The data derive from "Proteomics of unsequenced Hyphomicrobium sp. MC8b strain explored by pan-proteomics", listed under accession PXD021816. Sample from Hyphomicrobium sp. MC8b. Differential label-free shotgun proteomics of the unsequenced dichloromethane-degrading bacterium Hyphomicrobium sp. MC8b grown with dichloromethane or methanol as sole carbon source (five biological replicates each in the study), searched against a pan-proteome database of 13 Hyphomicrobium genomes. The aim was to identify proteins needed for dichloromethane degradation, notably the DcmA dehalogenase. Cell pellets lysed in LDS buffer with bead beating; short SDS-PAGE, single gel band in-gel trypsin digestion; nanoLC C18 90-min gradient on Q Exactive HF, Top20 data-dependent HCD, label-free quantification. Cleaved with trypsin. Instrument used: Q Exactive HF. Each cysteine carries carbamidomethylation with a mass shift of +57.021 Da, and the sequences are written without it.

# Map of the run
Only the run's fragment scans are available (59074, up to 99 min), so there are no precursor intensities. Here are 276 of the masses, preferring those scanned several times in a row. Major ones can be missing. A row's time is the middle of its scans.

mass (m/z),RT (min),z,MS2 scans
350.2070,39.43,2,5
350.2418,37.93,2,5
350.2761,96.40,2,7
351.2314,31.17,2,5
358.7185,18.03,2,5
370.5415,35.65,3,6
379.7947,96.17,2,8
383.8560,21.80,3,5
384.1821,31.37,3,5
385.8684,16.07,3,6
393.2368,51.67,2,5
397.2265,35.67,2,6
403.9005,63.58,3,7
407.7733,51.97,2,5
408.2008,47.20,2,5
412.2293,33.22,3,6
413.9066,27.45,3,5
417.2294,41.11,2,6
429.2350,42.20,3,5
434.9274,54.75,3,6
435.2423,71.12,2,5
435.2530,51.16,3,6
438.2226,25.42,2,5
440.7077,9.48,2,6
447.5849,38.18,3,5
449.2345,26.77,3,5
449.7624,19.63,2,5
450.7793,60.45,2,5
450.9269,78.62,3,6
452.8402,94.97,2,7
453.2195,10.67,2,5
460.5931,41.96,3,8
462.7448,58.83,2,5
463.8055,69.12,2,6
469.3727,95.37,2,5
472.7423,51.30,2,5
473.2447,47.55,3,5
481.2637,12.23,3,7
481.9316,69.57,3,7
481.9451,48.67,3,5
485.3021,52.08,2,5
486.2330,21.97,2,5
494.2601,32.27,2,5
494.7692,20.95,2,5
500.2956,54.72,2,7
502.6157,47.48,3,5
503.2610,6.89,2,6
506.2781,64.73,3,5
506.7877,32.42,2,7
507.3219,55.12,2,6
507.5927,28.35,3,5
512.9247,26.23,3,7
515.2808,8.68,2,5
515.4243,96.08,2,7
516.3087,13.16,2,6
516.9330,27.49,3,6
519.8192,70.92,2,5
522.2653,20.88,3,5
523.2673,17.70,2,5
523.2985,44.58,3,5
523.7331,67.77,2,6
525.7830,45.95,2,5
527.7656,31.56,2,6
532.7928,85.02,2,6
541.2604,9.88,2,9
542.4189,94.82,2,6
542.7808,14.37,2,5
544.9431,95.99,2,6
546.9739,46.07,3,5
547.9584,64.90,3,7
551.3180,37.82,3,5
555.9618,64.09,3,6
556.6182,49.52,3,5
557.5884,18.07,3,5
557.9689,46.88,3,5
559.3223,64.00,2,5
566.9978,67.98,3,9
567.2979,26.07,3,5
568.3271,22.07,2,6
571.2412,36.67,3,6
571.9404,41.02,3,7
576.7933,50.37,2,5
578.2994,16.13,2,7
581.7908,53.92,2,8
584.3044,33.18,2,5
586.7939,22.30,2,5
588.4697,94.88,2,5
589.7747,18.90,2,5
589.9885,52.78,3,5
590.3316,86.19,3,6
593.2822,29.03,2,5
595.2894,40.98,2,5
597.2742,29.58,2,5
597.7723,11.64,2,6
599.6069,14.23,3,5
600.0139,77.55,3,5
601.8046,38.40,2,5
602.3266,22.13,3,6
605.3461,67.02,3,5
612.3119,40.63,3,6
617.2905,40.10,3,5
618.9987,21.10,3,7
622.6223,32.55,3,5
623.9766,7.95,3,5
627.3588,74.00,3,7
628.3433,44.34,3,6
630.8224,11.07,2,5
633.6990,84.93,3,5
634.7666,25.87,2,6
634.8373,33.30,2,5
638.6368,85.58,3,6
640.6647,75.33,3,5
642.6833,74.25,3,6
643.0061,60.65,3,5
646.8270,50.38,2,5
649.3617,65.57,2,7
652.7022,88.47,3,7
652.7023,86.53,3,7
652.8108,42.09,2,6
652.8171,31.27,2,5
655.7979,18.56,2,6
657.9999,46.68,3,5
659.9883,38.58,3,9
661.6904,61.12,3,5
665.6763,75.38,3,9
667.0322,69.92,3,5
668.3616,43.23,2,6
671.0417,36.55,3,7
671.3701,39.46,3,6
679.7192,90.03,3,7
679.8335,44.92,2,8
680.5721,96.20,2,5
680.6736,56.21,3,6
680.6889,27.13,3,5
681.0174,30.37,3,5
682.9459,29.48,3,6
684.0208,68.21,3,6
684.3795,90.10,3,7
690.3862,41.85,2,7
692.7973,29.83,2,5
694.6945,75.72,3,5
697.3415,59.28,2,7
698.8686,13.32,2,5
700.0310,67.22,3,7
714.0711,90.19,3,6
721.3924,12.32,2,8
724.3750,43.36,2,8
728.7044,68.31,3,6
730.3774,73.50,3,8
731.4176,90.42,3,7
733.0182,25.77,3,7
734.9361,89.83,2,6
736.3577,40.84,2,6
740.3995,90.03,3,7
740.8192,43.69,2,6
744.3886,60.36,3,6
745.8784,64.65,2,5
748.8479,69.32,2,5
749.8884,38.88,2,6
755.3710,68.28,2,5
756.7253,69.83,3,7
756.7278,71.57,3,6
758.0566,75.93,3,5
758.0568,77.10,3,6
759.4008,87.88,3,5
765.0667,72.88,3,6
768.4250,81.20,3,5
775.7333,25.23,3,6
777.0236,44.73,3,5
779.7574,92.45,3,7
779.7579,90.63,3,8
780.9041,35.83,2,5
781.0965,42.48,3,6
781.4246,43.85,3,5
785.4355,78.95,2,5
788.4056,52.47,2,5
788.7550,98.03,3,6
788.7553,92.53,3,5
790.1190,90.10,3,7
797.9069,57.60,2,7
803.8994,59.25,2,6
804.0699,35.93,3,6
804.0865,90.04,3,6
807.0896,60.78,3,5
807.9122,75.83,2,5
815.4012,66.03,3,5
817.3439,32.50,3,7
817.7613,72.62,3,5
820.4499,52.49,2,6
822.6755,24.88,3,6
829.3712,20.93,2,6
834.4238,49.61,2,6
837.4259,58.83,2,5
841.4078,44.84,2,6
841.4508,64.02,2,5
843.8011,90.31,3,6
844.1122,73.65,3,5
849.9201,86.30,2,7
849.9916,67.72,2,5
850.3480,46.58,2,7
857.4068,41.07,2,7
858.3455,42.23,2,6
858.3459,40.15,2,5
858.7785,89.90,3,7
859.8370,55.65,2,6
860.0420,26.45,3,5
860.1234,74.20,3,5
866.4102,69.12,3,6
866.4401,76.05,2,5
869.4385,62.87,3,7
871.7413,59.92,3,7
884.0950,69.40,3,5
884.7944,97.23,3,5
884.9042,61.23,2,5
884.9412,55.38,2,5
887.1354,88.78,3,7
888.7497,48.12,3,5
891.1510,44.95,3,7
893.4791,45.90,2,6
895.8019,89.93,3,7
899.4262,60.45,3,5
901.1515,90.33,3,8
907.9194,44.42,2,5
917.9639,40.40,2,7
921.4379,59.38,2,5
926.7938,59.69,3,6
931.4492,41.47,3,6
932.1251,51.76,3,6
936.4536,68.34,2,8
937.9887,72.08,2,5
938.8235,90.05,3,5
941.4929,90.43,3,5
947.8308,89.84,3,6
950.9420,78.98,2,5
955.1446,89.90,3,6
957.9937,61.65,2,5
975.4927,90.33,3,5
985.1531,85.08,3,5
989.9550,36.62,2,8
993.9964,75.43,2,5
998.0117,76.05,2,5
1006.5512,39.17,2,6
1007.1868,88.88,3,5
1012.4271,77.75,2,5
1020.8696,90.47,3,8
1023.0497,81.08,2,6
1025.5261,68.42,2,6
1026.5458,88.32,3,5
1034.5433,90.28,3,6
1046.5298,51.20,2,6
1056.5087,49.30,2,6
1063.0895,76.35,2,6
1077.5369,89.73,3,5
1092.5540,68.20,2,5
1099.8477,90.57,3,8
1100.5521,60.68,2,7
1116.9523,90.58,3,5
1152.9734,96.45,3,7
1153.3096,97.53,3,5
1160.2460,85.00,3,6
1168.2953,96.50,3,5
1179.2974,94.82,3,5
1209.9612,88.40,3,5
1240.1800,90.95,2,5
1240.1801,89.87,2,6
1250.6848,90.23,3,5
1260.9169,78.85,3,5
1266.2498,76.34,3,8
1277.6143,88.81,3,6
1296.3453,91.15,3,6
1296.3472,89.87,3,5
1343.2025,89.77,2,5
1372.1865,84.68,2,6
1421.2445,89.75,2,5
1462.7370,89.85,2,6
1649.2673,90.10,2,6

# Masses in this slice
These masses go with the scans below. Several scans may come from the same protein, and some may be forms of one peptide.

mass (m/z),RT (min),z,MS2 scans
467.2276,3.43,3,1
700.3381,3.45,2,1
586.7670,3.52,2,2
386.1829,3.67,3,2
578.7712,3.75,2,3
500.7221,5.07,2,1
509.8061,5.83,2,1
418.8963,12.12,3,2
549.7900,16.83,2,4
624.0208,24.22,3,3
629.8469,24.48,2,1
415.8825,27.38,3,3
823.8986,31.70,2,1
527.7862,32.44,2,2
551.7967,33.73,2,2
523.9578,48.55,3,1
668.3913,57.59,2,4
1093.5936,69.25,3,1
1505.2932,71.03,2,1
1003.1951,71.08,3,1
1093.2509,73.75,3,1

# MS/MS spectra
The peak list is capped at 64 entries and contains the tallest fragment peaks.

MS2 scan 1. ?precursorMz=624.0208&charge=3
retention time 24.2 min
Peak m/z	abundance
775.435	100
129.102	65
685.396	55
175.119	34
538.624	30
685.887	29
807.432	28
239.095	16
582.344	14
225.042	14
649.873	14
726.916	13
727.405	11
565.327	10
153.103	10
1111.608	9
Sequence: KKPM[+15.9949]AGFIAGVTAPPGRR (0.90)
Source protein: Succinate--CoA ligase [ADP-forming] subunit alpha (sucD, A0A1I7NSG6, Hyphomicrobium facile)
Annotated peaks: {"129.102": "b2++", "175.119": "y1+", "538.624": "y16+++", "565.327": "y5-NH3+", "582.344": "y5+", "649.873": "y13++", "685.396": "y14++", "775.435": "y16-CH4SO++", "807.432": "y16++"}

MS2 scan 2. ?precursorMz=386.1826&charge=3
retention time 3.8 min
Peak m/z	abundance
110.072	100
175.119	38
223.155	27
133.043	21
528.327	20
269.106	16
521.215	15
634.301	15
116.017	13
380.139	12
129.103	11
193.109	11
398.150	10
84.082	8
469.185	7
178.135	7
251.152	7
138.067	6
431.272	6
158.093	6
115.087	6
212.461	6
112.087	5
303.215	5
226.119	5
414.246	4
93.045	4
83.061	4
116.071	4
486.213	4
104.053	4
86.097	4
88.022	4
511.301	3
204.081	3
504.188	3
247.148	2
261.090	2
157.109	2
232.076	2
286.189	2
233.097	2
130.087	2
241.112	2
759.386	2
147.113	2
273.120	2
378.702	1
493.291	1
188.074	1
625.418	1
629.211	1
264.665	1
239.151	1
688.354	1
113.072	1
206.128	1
Sequence: HMEACPQKR (0.99)
Source protein: Small ribosomal subunit protein uS12 (rpsL, A0A1I7NCY6, Hyphomicrobium facile)
Annotated peaks: {"84.082": "imm. K-NH3", "104.053": "imm. M", "110.072": "imm. H", "112.087": "imm. R-NH3", "133.043": "imm. C(cam)", "157.109": "y1-H2O+", "158.093": "y1-NH3+", "175.119": "y1+", "204.081": "int. AC-CO", "226.119": "int. PQ", "232.076": "int. AC", "233.097": "int. ME-CO", "241.112": "a2+", "261.090": "int. ME", "264.665": "y4++", "269.106": "b2+", "286.189": "y2-NH3+", "303.215": "y2+", "380.139": "b3-H2O+", "398.150": "b3+", "414.246": "y3-NH3+", "431.272": "y3+", "469.185": "b4+", "511.301": "y4-NH3+", "528.327": "y4+", "629.211": "b5+", "688.354": "y5+", "759.386": "y6+"}

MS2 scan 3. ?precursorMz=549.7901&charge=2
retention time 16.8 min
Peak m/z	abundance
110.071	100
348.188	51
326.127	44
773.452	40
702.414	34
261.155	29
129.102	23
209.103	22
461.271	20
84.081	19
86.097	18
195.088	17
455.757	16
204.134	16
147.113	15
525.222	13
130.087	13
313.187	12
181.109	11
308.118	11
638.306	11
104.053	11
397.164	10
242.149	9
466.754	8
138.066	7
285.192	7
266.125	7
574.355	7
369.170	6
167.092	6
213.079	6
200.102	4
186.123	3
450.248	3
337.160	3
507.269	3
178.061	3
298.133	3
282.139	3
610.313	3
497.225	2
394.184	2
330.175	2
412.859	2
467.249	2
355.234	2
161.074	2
Sequence: MGHAGAIISGGK (0.99)
Source protein: Succinate--CoA ligase [ADP-forming] subunit alpha (sucD, A0A1I7NSG6, Hyphomicrobium facile)
Annotated peaks: {"84.081": "imm. K-NH3", "86.097": "imm. L/I", "104.053": "imm. M", "110.071": "imm. H", "129.102": "y1-H2O+", "130.087": "y1-NH3+", "147.113": "y1+", "161.074": "a2+", "167.092": "int. GH-CO", "181.109": "int. HA-CO", "186.123": "y2-H2O+", "195.088": "int. GH", "200.102": "int. AGA", "204.134": "y2+", "209.103": "int. HA", "242.149": "int. GAI", "261.155": "y3+", "266.125": "int. GHA", "298.133": "a3+", "308.118": "b3-H2O+", "313.187": "int. AGAI", "326.127": "b3+", "330.175": "y4-H2O+", "337.160": "int. HAGA", "348.188": "y4+", "355.234": "int. GAII", "369.170": "a4+", "397.164": "b4+", "455.757": "y10++", "461.271": "y5+", "497.225": "a6+", "525.222": "b6+", "574.355": "y6+", "610.313": "a7+", "638.306": "b7+", "702.414": "y8+", "773.452": "y9+"}

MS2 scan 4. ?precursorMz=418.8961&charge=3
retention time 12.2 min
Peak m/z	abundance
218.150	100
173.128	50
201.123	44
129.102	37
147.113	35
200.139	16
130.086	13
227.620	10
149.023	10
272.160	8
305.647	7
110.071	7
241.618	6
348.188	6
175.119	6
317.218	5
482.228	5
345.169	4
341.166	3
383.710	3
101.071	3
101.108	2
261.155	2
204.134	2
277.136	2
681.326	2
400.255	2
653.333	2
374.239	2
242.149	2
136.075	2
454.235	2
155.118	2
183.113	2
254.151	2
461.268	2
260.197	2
Relative to scan 3, this peptide measures about 156.10 Da heavier. Shared peaks include that scan's y1+, y2+, y3+, y4+ and y5+. Moved by the same mass: that scan's b3+ to 482.228 (b4+ here), b6+ to 681.326 (b7+ here).
Sequence: RMGHAGAIISGGK (0.99)
Source protein: Succinate--CoA ligase [ADP-forming] subunit alpha (sucD, A0A1I7NSG6, Hyphomicrobium facile)
Annotated peaks: {"101.108": "imm. K", "110.071": "imm. H", "129.102": "y1-H2O+", "130.086": "y1-NH3+", "147.113": "y1+", "204.134": "y2+", "241.618": "b4++", "242.149": "int. GAI", "261.155": "y3+", "277.136": "b5++", "305.647": "b6++", "341.166": "b7++", "345.169": "b3+", "348.188": "y4+", "454.235": "a4+", "461.268": "y5+", "482.228": "b4+", "653.333": "a7+", "681.326": "b7+"}

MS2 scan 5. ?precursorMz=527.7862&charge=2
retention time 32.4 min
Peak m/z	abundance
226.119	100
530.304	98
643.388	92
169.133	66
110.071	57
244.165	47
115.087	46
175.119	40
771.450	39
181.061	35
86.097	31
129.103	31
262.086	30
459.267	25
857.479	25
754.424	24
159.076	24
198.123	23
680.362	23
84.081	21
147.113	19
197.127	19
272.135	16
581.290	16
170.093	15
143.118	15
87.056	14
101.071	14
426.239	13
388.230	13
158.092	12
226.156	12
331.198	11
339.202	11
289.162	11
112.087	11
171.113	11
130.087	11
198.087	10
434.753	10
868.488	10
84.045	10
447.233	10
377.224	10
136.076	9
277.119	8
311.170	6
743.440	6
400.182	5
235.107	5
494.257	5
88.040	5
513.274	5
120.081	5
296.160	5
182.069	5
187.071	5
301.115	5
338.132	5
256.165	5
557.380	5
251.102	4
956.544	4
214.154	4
Sequence: DAPQIAAVNR (0.99)
Source protein: Poly (3-hydroxybutyrate) depolymerase (HYPDE_22738, N0AYL6, Hyphomicrobium denitrificans)
Annotated peaks: {"84.045": "imm. Q-NH3", "86.097": "imm. L/I", "87.056": "imm. N", "88.040": "a1+", "101.071": "imm. Q", "112.087": "imm. R-NH3", "158.092": "y1-NH3+", "159.076": "a2+", "175.119": "y1+", "187.071": "b2+", "256.165": "int. IAA", "272.135": "y2-NH3+", "289.162": "y2+", "339.202": "int. PQI", "388.230": "y3+", "426.239": "y8-NH3++", "434.753": "y8++", "459.267": "y4+", "513.274": "y5-NH3+", "530.304": "y5+", "643.388": "y6+", "754.424": "y7-NH3+", "771.450": "y7+"}

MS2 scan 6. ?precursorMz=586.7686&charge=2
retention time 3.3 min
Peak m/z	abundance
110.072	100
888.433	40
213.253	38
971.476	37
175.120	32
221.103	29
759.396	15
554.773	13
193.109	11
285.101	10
Compared with scan 2, the neutral mass is about 16.00 Da heavier. Shared peaks include that scan's y1+ and y6+. Moved by the same mass: that scan's b2+ to 285.101.
Sequence: HM[+15.9949]EACPQKR (0.90)
Source protein: Small ribosomal subunit protein uS12 (rpsL, A0A1I7NCY6, Hyphomicrobium facile)
Annotated peaks: {"110.072": "imm. H", "175.120": "y1+", "221.103": "b2-CH4SO+", "285.101": "b2+", "554.773": "prec-CH4SO++", "759.396": "y6+", "888.433": "y7+", "971.476": "y8-CH4SO+"}

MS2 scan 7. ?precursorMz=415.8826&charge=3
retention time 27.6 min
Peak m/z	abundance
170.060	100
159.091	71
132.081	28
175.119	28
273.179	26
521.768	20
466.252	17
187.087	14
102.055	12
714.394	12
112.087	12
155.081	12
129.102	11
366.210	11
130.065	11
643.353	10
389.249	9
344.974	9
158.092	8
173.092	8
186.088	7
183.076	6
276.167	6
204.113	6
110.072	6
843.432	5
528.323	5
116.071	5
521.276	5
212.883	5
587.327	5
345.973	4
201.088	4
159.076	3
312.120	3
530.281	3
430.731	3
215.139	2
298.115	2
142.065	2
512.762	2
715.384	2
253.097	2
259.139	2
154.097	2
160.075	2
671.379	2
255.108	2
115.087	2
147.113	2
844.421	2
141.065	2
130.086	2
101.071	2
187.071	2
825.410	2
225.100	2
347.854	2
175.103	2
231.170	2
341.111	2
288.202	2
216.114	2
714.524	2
Sequence: WQAEADRLTR (0.99)
Source protein: Lipopolysaccharide assembly protein A domain-containing protein (HYPDE_34588, N0B504, Hyphomicrobium denitrificans)
Annotated peaks: {"101.071": "imm. Q", "102.055": "imm. E", "112.087": "imm. R-NH3", "158.092": "y1-NH3+", "159.076": "int. AD-CO", "159.091": "imm. W", "173.092": "int. AE-CO", "175.119": "y1+", "183.076": "int. AE-H2O", "187.071": "int. AD", "201.088": "int. AE", "215.139": "int. LT", "259.139": "y2-NH3+", "273.179": "y4++", "276.167": "y2+", "298.115": "b2-NH3+", "366.210": "y6++", "389.249": "y3+", "430.731": "y7++", "466.252": "y8++", "521.276": "y9-H2O++", "521.768": "y9-NH3++", "528.323": "y4-NH3+", "530.281": "y9++", "643.353": "y5-NH3+", "714.394": "y6-NH3+", "843.432": "y7-NH3+"}

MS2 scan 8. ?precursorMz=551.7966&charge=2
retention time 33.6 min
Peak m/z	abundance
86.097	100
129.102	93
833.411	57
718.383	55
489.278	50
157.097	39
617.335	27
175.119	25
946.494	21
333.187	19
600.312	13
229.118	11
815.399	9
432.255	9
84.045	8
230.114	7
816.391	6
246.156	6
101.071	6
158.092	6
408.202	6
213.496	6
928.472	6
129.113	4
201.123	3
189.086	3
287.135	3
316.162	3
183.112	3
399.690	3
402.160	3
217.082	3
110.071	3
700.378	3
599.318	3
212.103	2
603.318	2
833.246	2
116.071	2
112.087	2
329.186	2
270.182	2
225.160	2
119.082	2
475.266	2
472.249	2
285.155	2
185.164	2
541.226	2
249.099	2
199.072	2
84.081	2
Sequence: GVLDTQGVSAR (0.99)
Source protein: Small ribosomal subunit protein uS12 (rpsL, A0A1I7NCY6, Hyphomicrobium facile)
Annotated peaks: {"84.045": "imm. Q-NH3", "86.097": "imm. L/I", "101.071": "imm. Q", "112.087": "imm. R-NH3", "129.102": "a2+", "129.113": "imm. R", "157.097": "b2+", "158.092": "y1-NH3+", "175.119": "y1+", "189.086": "int. DT-CO", "199.072": "int. DT-H2O", "201.123": "int. LD-CO", "212.103": "int. TQ-H2O", "217.082": "int. DT", "229.118": "int. LD", "230.114": "int. TQ", "246.156": "y2+", "270.182": "b3+", "285.155": "int. QGV", "287.135": "int. TQG", "316.162": "y3-NH3+", "333.187": "y3+", "402.160": "int. DTQG", "408.202": "y8-H2O++", "432.255": "y4+", "472.249": "y5-NH3+", "489.278": "y5+", "600.312": "y6-NH3+", "617.335": "y6+", "700.378": "y7-H2O+", "718.383": "y7+", "815.399": "y8-H2O+", "816.391": "y8-NH3+", "833.411": "y8+", "928.472": "b10+", "946.494": "y9+"}

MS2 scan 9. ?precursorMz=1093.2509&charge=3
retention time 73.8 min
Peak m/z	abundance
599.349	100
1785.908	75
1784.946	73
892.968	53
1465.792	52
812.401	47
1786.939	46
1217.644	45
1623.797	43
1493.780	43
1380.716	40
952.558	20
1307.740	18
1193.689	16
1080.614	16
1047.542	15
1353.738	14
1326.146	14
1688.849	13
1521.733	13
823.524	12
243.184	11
Sequence: IRLTN[+0.9840]GYEVIGYIPGEGHNLQEHSVVLIR (0.85)
Source protein: Small ribosomal subunit protein uS12 (rpsL, A0A1I7NCY6, Hyphomicrobium facile)
Annotated peaks: {"599.349": "b5+", "823.524": "y7+", "892.968": "y16++", "952.558": "y8+", "1047.542": "b9+", "1080.614": "y9+", "1193.689": "y10+", "1217.644": "b11+", "1307.740": "y11+", "1380.716": "b12+", "1465.792": "a13+", "1493.780": "b13+", "1784.946": "y16+"}

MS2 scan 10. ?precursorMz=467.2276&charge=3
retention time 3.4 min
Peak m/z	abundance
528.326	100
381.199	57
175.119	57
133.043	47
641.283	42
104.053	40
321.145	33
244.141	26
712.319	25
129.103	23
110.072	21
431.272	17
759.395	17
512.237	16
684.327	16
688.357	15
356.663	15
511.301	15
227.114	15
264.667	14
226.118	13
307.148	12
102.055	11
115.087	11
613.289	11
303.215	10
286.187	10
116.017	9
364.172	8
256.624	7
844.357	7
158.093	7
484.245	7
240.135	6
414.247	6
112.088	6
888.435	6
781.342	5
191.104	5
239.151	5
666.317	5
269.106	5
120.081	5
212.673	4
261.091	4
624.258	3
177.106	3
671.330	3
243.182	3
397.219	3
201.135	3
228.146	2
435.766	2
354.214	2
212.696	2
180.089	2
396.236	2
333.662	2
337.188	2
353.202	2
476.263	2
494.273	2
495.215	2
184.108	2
Compared with scan 2, the neutral mass is about 243.13 Da heavier. The peaks in common include that scan's y1+, y2+, y3+, y4+, y4++, y5+ and y6+. Moved by the same mass: scan 2's b2+ to 512.237 (b4+ here), b3+ to 641.283 (b5+ here), b4+ to 712.319 (b6+ here).
Sequence: SRHMEACPQKR (0.99)
Source protein: Small ribosomal subunit protein uS12 (rpsL, A0A1I7NCY6, Hyphomicrobium facile)
Annotated peaks: {"102.055": "imm. E", "104.053": "imm. M", "110.072": "imm. H", "112.088": "imm. R-NH3", "133.043": "imm. C(cam)", "158.093": "y1-NH3+", "175.119": "y1+", "191.104": "b3++", "226.118": "int. PQ", "227.114": "b2-NH3+", "244.141": "b2+", "256.624": "b4++", "261.091": "int. ME", "264.667": "y4++", "269.106": "int. HM", "286.187": "y2-NH3+", "303.215": "y2+", "321.145": "b5++", "353.202": "a3+", "354.214": "int. PQK", "356.663": "b6++", "364.172": "b3-NH3+", "381.199": "b3+", "414.247": "y3-NH3+", "431.272": "y3+", "484.245": "a4+", "495.215": "b4-NH3+", "511.301": "y4-NH3+", "512.237": "b4+", "528.326": "y4+", "613.289": "a5+", "624.258": "b5-NH3+", "641.283": "b5+", "671.330": "y5-NH3+", "684.327": "a6+", "688.357": "y5+", "712.319": "b6+", "759.395": "y6+", "888.435": "y7+"}

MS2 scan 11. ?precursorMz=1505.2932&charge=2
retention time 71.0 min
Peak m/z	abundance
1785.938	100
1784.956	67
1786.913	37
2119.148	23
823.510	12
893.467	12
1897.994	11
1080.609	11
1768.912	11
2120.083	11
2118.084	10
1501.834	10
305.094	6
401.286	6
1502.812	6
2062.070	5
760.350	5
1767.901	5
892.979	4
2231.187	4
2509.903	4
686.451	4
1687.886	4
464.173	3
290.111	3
Sequence: LTNGYEVIGYIPGEGHNLQEHSVVLIR isolated at M+2 (0.85) or LTN[+0.9840]GYEVIGYIPGEGHNLQEHSVVLIR isolated at M+1 (0.05)
The 1 Da shift has two readings: isotope or deamidation.
Source protein: Small ribosomal subunit protein uS12 (rpsL, A0A1I7NCY6, Hyphomicrobium facile)
Annotated peaks for the leading candidate: {"401.286": "y3+", "464.173": "int. NGYE", "686.451": "y6+", "760.350": "b7-NH3+", "823.510": "y7+", "892.979": "y16++", "1080.609": "y9+", "1501.834": "y13+", "1687.886": "y15+", "1767.901": "y16-NH3+", "1768.912": "y16-NH3+ 13C", "1784.956": "y16+", "1897.994": "y17+", "2118.084": "y19+", "2231.187": "y20+"}

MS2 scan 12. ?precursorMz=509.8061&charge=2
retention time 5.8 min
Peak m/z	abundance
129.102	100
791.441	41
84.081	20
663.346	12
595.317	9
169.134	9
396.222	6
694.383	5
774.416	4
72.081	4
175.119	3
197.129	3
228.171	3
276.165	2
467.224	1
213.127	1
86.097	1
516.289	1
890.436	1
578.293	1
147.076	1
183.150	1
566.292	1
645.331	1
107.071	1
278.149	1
Sequence: VKPVYREK (0.75)
Source protein: Small ribosomal subunit protein uS12 (rpsL, A0A1I7NCY6, Hyphomicrobium facile), if the peptide is right
Annotated peaks: {"72.081": "imm. V", "84.081": "imm. K-NH3", "129.102": "y1-H2O+", "228.171": "b2+", "396.222": "y6++", "516.289": "int. PVYR", "578.293": "y4-NH3+", "595.317": "y4+", "645.331": "int. PVYRE", "694.383": "y5+", "774.416": "y6-NH3+", "791.441": "y6+"}

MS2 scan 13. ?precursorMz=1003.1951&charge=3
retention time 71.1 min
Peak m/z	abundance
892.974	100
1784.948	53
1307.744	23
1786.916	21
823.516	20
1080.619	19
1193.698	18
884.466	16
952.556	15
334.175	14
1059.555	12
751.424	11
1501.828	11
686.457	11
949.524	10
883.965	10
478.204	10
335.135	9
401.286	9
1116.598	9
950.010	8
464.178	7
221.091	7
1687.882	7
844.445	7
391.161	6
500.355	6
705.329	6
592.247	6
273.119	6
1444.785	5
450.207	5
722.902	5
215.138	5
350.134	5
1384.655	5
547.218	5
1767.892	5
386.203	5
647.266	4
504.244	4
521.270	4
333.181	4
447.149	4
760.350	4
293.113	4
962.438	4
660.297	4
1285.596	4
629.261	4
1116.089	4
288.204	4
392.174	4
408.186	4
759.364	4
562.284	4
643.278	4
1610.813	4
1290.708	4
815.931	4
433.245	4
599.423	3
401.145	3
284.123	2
Relative to scan 9, this peptide measures about 270.17 Da lighter. Recurring here: that scan's y7+, y8+, y9+, y10+, y11+, y16+ and y16++.
Sequence: LTNGYEVIGYIPGEGHNLQEHSVVLIR (0.99)
Source protein: Small ribosomal subunit protein uS12 (rpsL, A0A1I7NCY6, Hyphomicrobium facile)
Annotated peaks: {"215.138": "b2+", "221.091": "int. GY", "273.119": "int. TNG", "284.123": "int. PGE", "288.204": "y2+", "293.113": "int. YE", "334.175": "int. IGY", "335.135": "int. NGY", "350.134": "int. GYE", "386.203": "b4+", "401.286": "y3+", "433.245": "int. VIGY", "464.178": "int. NGYE", "478.204": "int. PGEGH", "500.355": "y4+", "592.247": "int. PGEGHN", "599.423": "y5+", "660.297": "b6-H2O+", "686.457": "y6+", "722.902": "y12++", "751.424": "y13++", "759.364": "b7-H2O+", "760.350": "b7-NH3+", "815.931": "y14++", "823.516": "y7+", "844.445": "y15++", "883.965": "y16-H2O++", "884.466": "y16-NH3++", "892.974": "y16++", "949.524": "y17++", "952.556": "y8+", "1059.555": "y19++", "1080.619": "y9+", "1116.089": "y20++", "1116.598": "y20++ 13C", "1193.698": "y10+", "1290.708": "y11-NH3+", "1307.744": "y11+", "1444.785": "y12+", "1501.828": "y13+", "1687.882": "y15+", "1767.892": "y16-NH3+", "1784.948": "y16+"}

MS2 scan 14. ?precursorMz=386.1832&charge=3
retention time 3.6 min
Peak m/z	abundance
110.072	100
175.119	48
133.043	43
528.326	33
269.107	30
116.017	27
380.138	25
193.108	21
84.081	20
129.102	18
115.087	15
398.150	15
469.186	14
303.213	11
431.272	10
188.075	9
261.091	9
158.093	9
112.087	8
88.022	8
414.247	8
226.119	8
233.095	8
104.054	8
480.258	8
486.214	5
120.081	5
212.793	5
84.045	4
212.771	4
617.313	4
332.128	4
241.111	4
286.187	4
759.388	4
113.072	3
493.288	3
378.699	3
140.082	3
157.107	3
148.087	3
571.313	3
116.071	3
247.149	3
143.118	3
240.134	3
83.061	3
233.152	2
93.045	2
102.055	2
Same precursor as scan 2 and at about the same time. Recurring here: scan 2's b2+, b3+, b4+, y1+, y2+, y3+, y4+ and y6+.
Sequence: HMEACPQKR (0.99)
Source protein: Small ribosomal subunit protein uS12 (rpsL, A0A1I7NCY6, Hyphomicrobium facile)
Annotated peaks: {"84.045": "imm. E-H2O", "84.081": "imm. K-NH3", "102.055": "imm. E", "104.054": "imm. M", "110.072": "imm. H", "112.087": "imm. R-NH3", "133.043": "imm. C(cam)", "157.107": "y1-H2O+", "158.093": "y1-NH3+", "175.119": "y1+", "226.119": "int. PQ", "233.095": "int. ME-CO", "241.111": "a2+", "261.091": "int. ME", "269.107": "b2+", "286.187": "y2-NH3+", "303.213": "y2+", "332.128": "int. MEA", "380.138": "b3-H2O+", "398.150": "b3+", "414.247": "y3-NH3+", "431.272": "y3+", "469.186": "b4+", "528.326": "y4+", "759.388": "y6+"}

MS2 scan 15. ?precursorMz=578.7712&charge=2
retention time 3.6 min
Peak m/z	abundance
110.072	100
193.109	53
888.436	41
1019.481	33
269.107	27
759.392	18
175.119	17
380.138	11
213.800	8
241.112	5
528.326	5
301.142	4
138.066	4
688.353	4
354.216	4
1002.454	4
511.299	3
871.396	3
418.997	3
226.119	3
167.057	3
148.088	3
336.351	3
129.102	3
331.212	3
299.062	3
Same neutral mass as scan 14, at another charge and at about the same time. The peaks in common include that scan's b2+, y1+, y4+ and y6+.
Sequence: HMEACPQKR (0.99)
Source protein: Small ribosomal subunit protein uS12 (rpsL, A0A1I7NCY6, Hyphomicrobium facile)
Annotated peaks: {"110.072": "imm. H", "175.119": "y1+", "226.119": "int. PQ", "241.112": "a2+", "269.107": "b2+", "354.216": "int. PQK", "380.138": "b3-H2O+", "511.299": "y4-NH3+", "528.326": "y4+", "688.353": "y5+", "759.392": "y6+", "888.436": "y7+", "1002.454": "y8-NH3+", "1019.481": "y8+"}

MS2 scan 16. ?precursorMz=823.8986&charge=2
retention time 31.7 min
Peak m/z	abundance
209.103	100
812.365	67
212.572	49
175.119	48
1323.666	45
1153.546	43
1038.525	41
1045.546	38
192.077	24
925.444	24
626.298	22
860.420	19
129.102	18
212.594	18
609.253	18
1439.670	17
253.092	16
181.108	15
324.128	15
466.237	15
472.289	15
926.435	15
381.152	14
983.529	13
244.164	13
Sequence: AHDGIDLIGEGEHQR (0.99)
Source protein: Fluoroacetyl-CoA thioesterase (SAMN04488557_2068, A0A1I7NG62, Hyphomicrobium facile)
Annotated peaks: {"175.119": "y1+", "181.108": "a2+", "209.103": "b2+", "253.092": "int. HD", "324.128": "b3+", "381.152": "b4+", "609.253": "b6+", "626.298": "y5+", "812.365": "y7+", "925.444": "y8+", "1038.525": "y9+", "1153.546": "y10+", "1323.666": "y12+"}

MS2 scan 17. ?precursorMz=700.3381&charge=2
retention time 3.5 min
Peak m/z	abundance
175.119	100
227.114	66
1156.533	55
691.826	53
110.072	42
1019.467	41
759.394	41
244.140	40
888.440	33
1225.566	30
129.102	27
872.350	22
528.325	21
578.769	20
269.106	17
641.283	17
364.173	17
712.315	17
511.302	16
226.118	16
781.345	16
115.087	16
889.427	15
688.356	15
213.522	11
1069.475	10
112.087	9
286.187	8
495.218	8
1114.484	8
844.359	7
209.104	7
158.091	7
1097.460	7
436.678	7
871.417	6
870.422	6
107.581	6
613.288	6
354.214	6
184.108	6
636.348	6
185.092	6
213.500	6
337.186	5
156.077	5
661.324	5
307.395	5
Same neutral mass as scan 10, in a different charge state and at about the same time. The peaks in common include scan 10's b2+, b5+, b6+, y1+, y4+, y5+, y6+ and y7+.
Sequence: SRHMEACPQKR (0.99)
Source protein: Small ribosomal subunit protein uS12 (rpsL, A0A1I7NCY6, Hyphomicrobium facile)
Annotated peaks: {"110.072": "imm. H", "112.087": "imm. R-NH3", "158.091": "y1-NH3+", "175.119": "y1+", "226.118": "int. PQ", "227.114": "b2-NH3+", "244.140": "b2+", "269.106": "int. HM", "286.187": "y2-NH3+", "354.214": "int. PQK", "364.173": "b3-NH3+", "436.678": "b7++", "495.218": "b4-NH3+", "511.302": "y4-NH3+", "528.325": "y4+", "578.769": "y9++", "613.288": "b10++", "641.283": "b5+", "688.356": "y5+", "691.826": "prec-NH3++", "712.315": "b6+", "759.394": "y6+", "844.359": "a7+", "870.422": "y7-H2O+", "871.417": "y7-NH3+", "872.350": "b7+", "888.440": "y7+", "1019.467": "y8+", "1097.460": "b9+", "1156.533": "y9+", "1225.566": "b10+"}

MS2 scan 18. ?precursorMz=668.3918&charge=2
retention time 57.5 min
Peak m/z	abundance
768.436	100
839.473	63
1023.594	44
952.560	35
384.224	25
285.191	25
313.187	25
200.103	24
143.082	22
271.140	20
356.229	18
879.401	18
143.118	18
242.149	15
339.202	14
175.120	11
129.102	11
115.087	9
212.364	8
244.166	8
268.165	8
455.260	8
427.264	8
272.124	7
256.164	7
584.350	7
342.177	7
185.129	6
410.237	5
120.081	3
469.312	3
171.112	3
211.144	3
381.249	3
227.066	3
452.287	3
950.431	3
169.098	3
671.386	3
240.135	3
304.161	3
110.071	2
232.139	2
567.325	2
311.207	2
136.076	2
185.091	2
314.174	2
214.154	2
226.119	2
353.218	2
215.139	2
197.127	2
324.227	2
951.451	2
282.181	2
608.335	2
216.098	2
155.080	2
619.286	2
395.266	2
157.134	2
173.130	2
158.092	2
Sequence: AAGIAIAPSPAALGR (0.99)
Source protein: Succinate--CoA ligase [ADP-forming] subunit alpha (sucD, A0A1I7NSG6, Hyphomicrobium facile)
Annotated peaks: {"115.087": "a2+", "143.082": "b2+", "143.118": "int. GI-CO", "157.134": "int. IA-CO", "158.092": "y1-NH3+", "169.098": "int. AP", "171.112": "int. GI", "175.120": "y1+", "185.091": "int. PS", "185.129": "int. IA", "200.103": "b3+", "232.139": "y2+", "240.135": "int. PAA", "242.149": "int. AGI", "256.164": "int. AIA", "282.181": "int. IAP", "285.191": "a4+", "313.187": "b4+", "353.218": "int. AIAP", "356.229": "a5+", "384.224": "b5+", "410.237": "int. PAALG", "567.325": "y6-NH3+", "584.350": "y6+", "671.386": "y7+", "768.436": "y8+", "839.473": "y9+", "952.560": "y10+", "1023.594": "y11+"}

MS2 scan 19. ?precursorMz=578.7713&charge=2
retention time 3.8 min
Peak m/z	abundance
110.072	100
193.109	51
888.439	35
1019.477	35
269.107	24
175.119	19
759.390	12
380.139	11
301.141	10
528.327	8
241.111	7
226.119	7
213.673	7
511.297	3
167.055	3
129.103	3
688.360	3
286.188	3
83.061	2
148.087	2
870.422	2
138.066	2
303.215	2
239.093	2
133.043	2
The same precursor as scan 15 and at about the same time. The peaks in common include scan 15's b2+, y1+, y4+, y5+, y6+, y7+ and y8+.
Sequence: HMEACPQKR (0.99)
Source protein: Small ribosomal subunit protein uS12 (rpsL, A0A1I7NCY6, Hyphomicrobium facile)
Annotated peaks: {"110.072": "imm. H", "133.043": "imm. C(cam)", "175.119": "y1+", "226.119": "int. PQ", "241.111": "a2+", "269.107": "b2+", "286.188": "y2-NH3+", "303.215": "y2+", "380.139": "b3-H2O+", "511.297": "y4-NH3+", "528.327": "y4+", "688.360": "y5+", "759.390": "y6+", "870.422": "y7-H2O+", "888.439": "y7+", "1019.477": "y8+"}

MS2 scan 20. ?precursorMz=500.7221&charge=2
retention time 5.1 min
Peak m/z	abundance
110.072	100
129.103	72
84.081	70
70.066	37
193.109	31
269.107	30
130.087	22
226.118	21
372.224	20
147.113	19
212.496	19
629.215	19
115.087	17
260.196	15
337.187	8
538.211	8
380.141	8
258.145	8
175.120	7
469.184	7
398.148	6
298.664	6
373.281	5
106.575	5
Against scan 2, this peptide measures about 156.10 Da lighter. Recurring here: that scan's b2+, b3+, b4+ and b5+. Shifted by that mass: that scan's y2+ to 147.113 (y1+ here), y4+ to 372.224 (y3+ here).
Sequence: HMEACPQK (0.90)
Source protein: Small ribosomal subunit protein uS12 (rpsL, A0A1I7NCY6, Hyphomicrobium facile)
Annotated peaks: {"70.066": "imm. P", "84.081": "imm. K-NH3", "110.072": "imm. H", "129.103": "y1-H2O+", "130.087": "y1-NH3+", "147.113": "y1+", "226.118": "int. PQ", "258.145": "y2-NH3+", "269.107": "b2+", "372.224": "y3+", "380.141": "b3-H2O+", "398.148": "b3+", "469.184": "b4+", "629.215": "b5+"}

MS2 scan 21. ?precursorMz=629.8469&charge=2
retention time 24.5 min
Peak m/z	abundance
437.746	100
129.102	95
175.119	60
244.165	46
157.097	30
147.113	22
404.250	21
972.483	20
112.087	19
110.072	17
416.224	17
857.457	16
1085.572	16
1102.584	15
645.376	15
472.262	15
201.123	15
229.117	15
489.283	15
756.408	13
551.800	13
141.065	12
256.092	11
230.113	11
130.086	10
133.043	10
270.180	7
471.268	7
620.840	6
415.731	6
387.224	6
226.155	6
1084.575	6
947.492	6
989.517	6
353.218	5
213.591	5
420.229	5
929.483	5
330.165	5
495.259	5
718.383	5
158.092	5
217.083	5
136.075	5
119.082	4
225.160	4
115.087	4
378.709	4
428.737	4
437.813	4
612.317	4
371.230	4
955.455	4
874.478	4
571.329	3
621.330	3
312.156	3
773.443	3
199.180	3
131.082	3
Compared with scan 8, the neutral mass is about 156.10 Da heavier. The peaks in common include that scan's b2+, b3+ and y1+. Shifted by that mass: that scan's b10+ to 1084.575 (b11+ here), y3+ to 489.283 (y4+ here), y5+ to 645.376 (y6+ here), y6+ to 773.443 (y7+ here), y7+ to 874.478 (y8+ here).
Sequence: GVLDTQGVSARR (0.99)
Source protein: Small ribosomal subunit protein uS12 (rpsL, A0A1I7NCY6, Hyphomicrobium facile)
Annotated peaks: {"112.087": "imm. R-NH3", "129.102": "a2+", "157.097": "b2+", "158.092": "y1-NH3+", "175.119": "y1+", "201.123": "int. LD-CO", "217.083": "int. DT", "229.117": "int. LD", "230.113": "int. TQ", "270.180": "b3+", "312.156": "int. LDT-H2O", "330.165": "int. LDT", "378.709": "y7-NH3++", "387.224": "y7++", "428.737": "y8-H2O++", "437.746": "y8++", "472.262": "y4-NH3+", "489.283": "y4+", "495.259": "y9++", "551.800": "y10++", "571.329": "y5-NH3+", "620.840": "prec-H2O++", "621.330": "prec-NH3++", "645.376": "y6+", "756.408": "y7-NH3+", "773.443": "y7+", "857.457": "y8-NH3+", "874.478": "y8+", "972.483": "y9-NH3+", "989.517": "y9+", "1084.575": "b11+", "1085.572": "y10-NH3+", "1102.584": "y10+"}

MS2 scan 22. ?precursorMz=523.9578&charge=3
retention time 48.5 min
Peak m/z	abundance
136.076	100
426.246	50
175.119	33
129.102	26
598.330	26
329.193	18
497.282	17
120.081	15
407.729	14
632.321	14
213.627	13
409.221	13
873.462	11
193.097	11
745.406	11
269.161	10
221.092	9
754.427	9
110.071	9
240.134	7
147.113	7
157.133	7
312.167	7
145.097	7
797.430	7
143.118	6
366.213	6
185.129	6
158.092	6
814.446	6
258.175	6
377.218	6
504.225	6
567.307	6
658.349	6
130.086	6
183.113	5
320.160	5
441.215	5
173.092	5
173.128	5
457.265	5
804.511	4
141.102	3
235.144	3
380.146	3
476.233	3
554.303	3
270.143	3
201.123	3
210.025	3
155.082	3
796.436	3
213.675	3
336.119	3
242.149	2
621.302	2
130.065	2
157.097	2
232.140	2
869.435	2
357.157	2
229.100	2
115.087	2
Sequence: KPMAGFIAGVTAPPGR (0.99)
Source protein: Succinate--CoA ligase [ADP-forming] subunit alpha (sucD, A0A1I7NSG6, Hyphomicrobium facile)
Annotated peaks: {"120.081": "imm. F", "129.102": "int. GV-CO", "145.097": "int. TA-CO", "155.082": "int. PG", "157.097": "int. GV", "157.133": "int. IA-CO", "158.092": "y1-NH3+", "173.092": "int. TA", "173.128": "int. VT-CO", "175.119": "y1+", "183.113": "int. VT-H2O", "185.129": "int. IA", "201.123": "int. VT", "213.627": "y4++", "229.100": "int. PM", "232.140": "y2+", "242.149": "int. IAG", "270.143": "int. TAP", "312.167": "y3-NH3+", "329.193": "y3+", "357.157": "int. PMAG", "409.221": "y4-NH3+", "426.246": "y4+", "497.282": "y5+", "504.225": "int. PMAGF", "598.330": "y6+", "632.321": "b6+", "745.406": "b7+", "754.427": "y8+", "873.462": "b9+"}

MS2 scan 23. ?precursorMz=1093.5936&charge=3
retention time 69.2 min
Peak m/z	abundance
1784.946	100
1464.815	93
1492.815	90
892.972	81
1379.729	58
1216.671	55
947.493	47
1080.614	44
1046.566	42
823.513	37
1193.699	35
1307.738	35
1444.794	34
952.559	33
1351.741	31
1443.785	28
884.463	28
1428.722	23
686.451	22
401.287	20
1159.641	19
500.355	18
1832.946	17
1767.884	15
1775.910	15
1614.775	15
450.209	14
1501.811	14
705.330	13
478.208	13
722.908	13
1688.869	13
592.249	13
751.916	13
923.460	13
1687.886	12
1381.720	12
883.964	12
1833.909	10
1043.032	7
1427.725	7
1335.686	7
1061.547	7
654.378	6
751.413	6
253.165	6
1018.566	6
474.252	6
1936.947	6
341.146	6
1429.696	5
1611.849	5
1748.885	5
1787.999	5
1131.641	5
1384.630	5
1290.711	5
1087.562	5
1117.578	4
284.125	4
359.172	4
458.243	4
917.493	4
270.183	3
Sequence: IRLTNGYEVIGYIPGEGHNLQEHSVVLIR isolated at M+2 (0.99)
Source protein: Small ribosomal subunit protein uS12 (rpsL, A0A1I7NCY6, Hyphomicrobium facile)
Annotated peaks: {"253.165": "b2-NH3+", "270.183": "int. VIG", "284.125": "int. PGE", "341.146": "int. PGEG", "401.287": "y3+", "474.252": "b8++", "500.355": "y4+", "592.249": "int. PGEGHN", "654.378": "y11++", "686.451": "y6+", "722.908": "y12++", "751.413": "y13++", "751.916": "y13++ 13C", "823.513": "y7+", "883.964": "y16-H2O++", "884.463": "y16-NH3++", "892.972": "y16++", "947.493": "b8+", "952.559": "y8+", "1018.566": "a9+", "1046.566": "b9+", "1080.614": "y9+", "1159.641": "b10+", "1193.699": "y10+", "1216.671": "b11+", "1290.711": "y11-NH3+", "1307.738": "y11+", "1351.741": "a12+", "1379.729": "b12+", "1444.794": "y12+", "1464.815": "a13+", "1492.815": "b13+", "1501.811": "y13+", "1687.886": "y15+", "1767.884": "y16-NH3+", "1775.910": "b16+", "1784.946": "y16+", "1832.946": "b17+"}

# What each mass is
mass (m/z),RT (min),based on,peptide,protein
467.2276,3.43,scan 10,SRHMEACPQKR,rpsL
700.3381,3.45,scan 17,SRHMEACPQKR,rpsL
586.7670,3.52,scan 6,HM[+15.9949]EACPQKR,rpsL
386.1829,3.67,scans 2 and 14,HMEACPQKR,rpsL
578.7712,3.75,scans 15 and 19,HMEACPQKR,rpsL
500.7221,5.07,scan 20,HMEACPQK,rpsL
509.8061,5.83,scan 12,VKPVYREK (uncertain),"rpsL, if the peptide is right"
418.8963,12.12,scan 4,RMGHAGAIISGGK,sucD
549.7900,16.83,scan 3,MGHAGAIISGGK,sucD
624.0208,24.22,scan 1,KKPM[+15.9949]AGFIAGVTAPPGRR,sucD
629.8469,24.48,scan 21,GVLDTQGVSARR,rpsL
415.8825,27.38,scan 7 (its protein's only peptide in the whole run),WQAEADRLTR,Lipopolysaccharide assembly protein A domain-containing protein (N0B504) (rests on one peptide)
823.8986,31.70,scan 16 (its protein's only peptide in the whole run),AHDGIDLIGEGEHQR,Fluoroacetyl-CoA thioesterase (A0A1I7NG62) (rests on one peptide)
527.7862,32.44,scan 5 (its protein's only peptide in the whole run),DAPQIAAVNR,Poly (3-hydroxybutyrate) depolymerase (N0AYL6) (rests on one peptide)
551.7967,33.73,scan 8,GVLDTQGVSAR,rpsL
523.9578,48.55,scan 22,KPMAGFIAGVTAPPGR,sucD
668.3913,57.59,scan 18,AAGIAIAPSPAALGR,sucD
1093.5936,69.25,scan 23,IRLTNGYEVIGYIPGEGHNLQEHSVVLIR isolated at M+2,rpsL
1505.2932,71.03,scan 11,LTNGYEVIGYIPGEGHNLQEHSVVLIR isolated at M+2,rpsL
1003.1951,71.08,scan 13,LTNGYEVIGYIPGEGHNLQEHSVVLIR,rpsL
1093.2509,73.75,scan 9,IRLTN[+0.9840]GYEVIGYIPGEGHNLQEHSVVLIR,rpsL

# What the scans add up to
- Scans 1, 3, 4, 18 and 22: 5 peptides of Succinate--CoA ligase [ADP-forming] subunit alpha (sucD, A0A1I7NSG6, Hyphomicrobium facile). These scans cover residues 236-265 and 277-291 of its 299 residues.
- Scans 2, 6, 8, 9, 10, 11, 13, 14, 15, 17, 19, 20, 21 and 23: 7 peptides of Small ribosomal subunit protein uS12 (rpsL, A0A1I7NCY6, Hyphomicrobium facile). These scans cover residues 21-31, 55-83 and 100-111 of its 123 residues. Scan 12 may belong here too.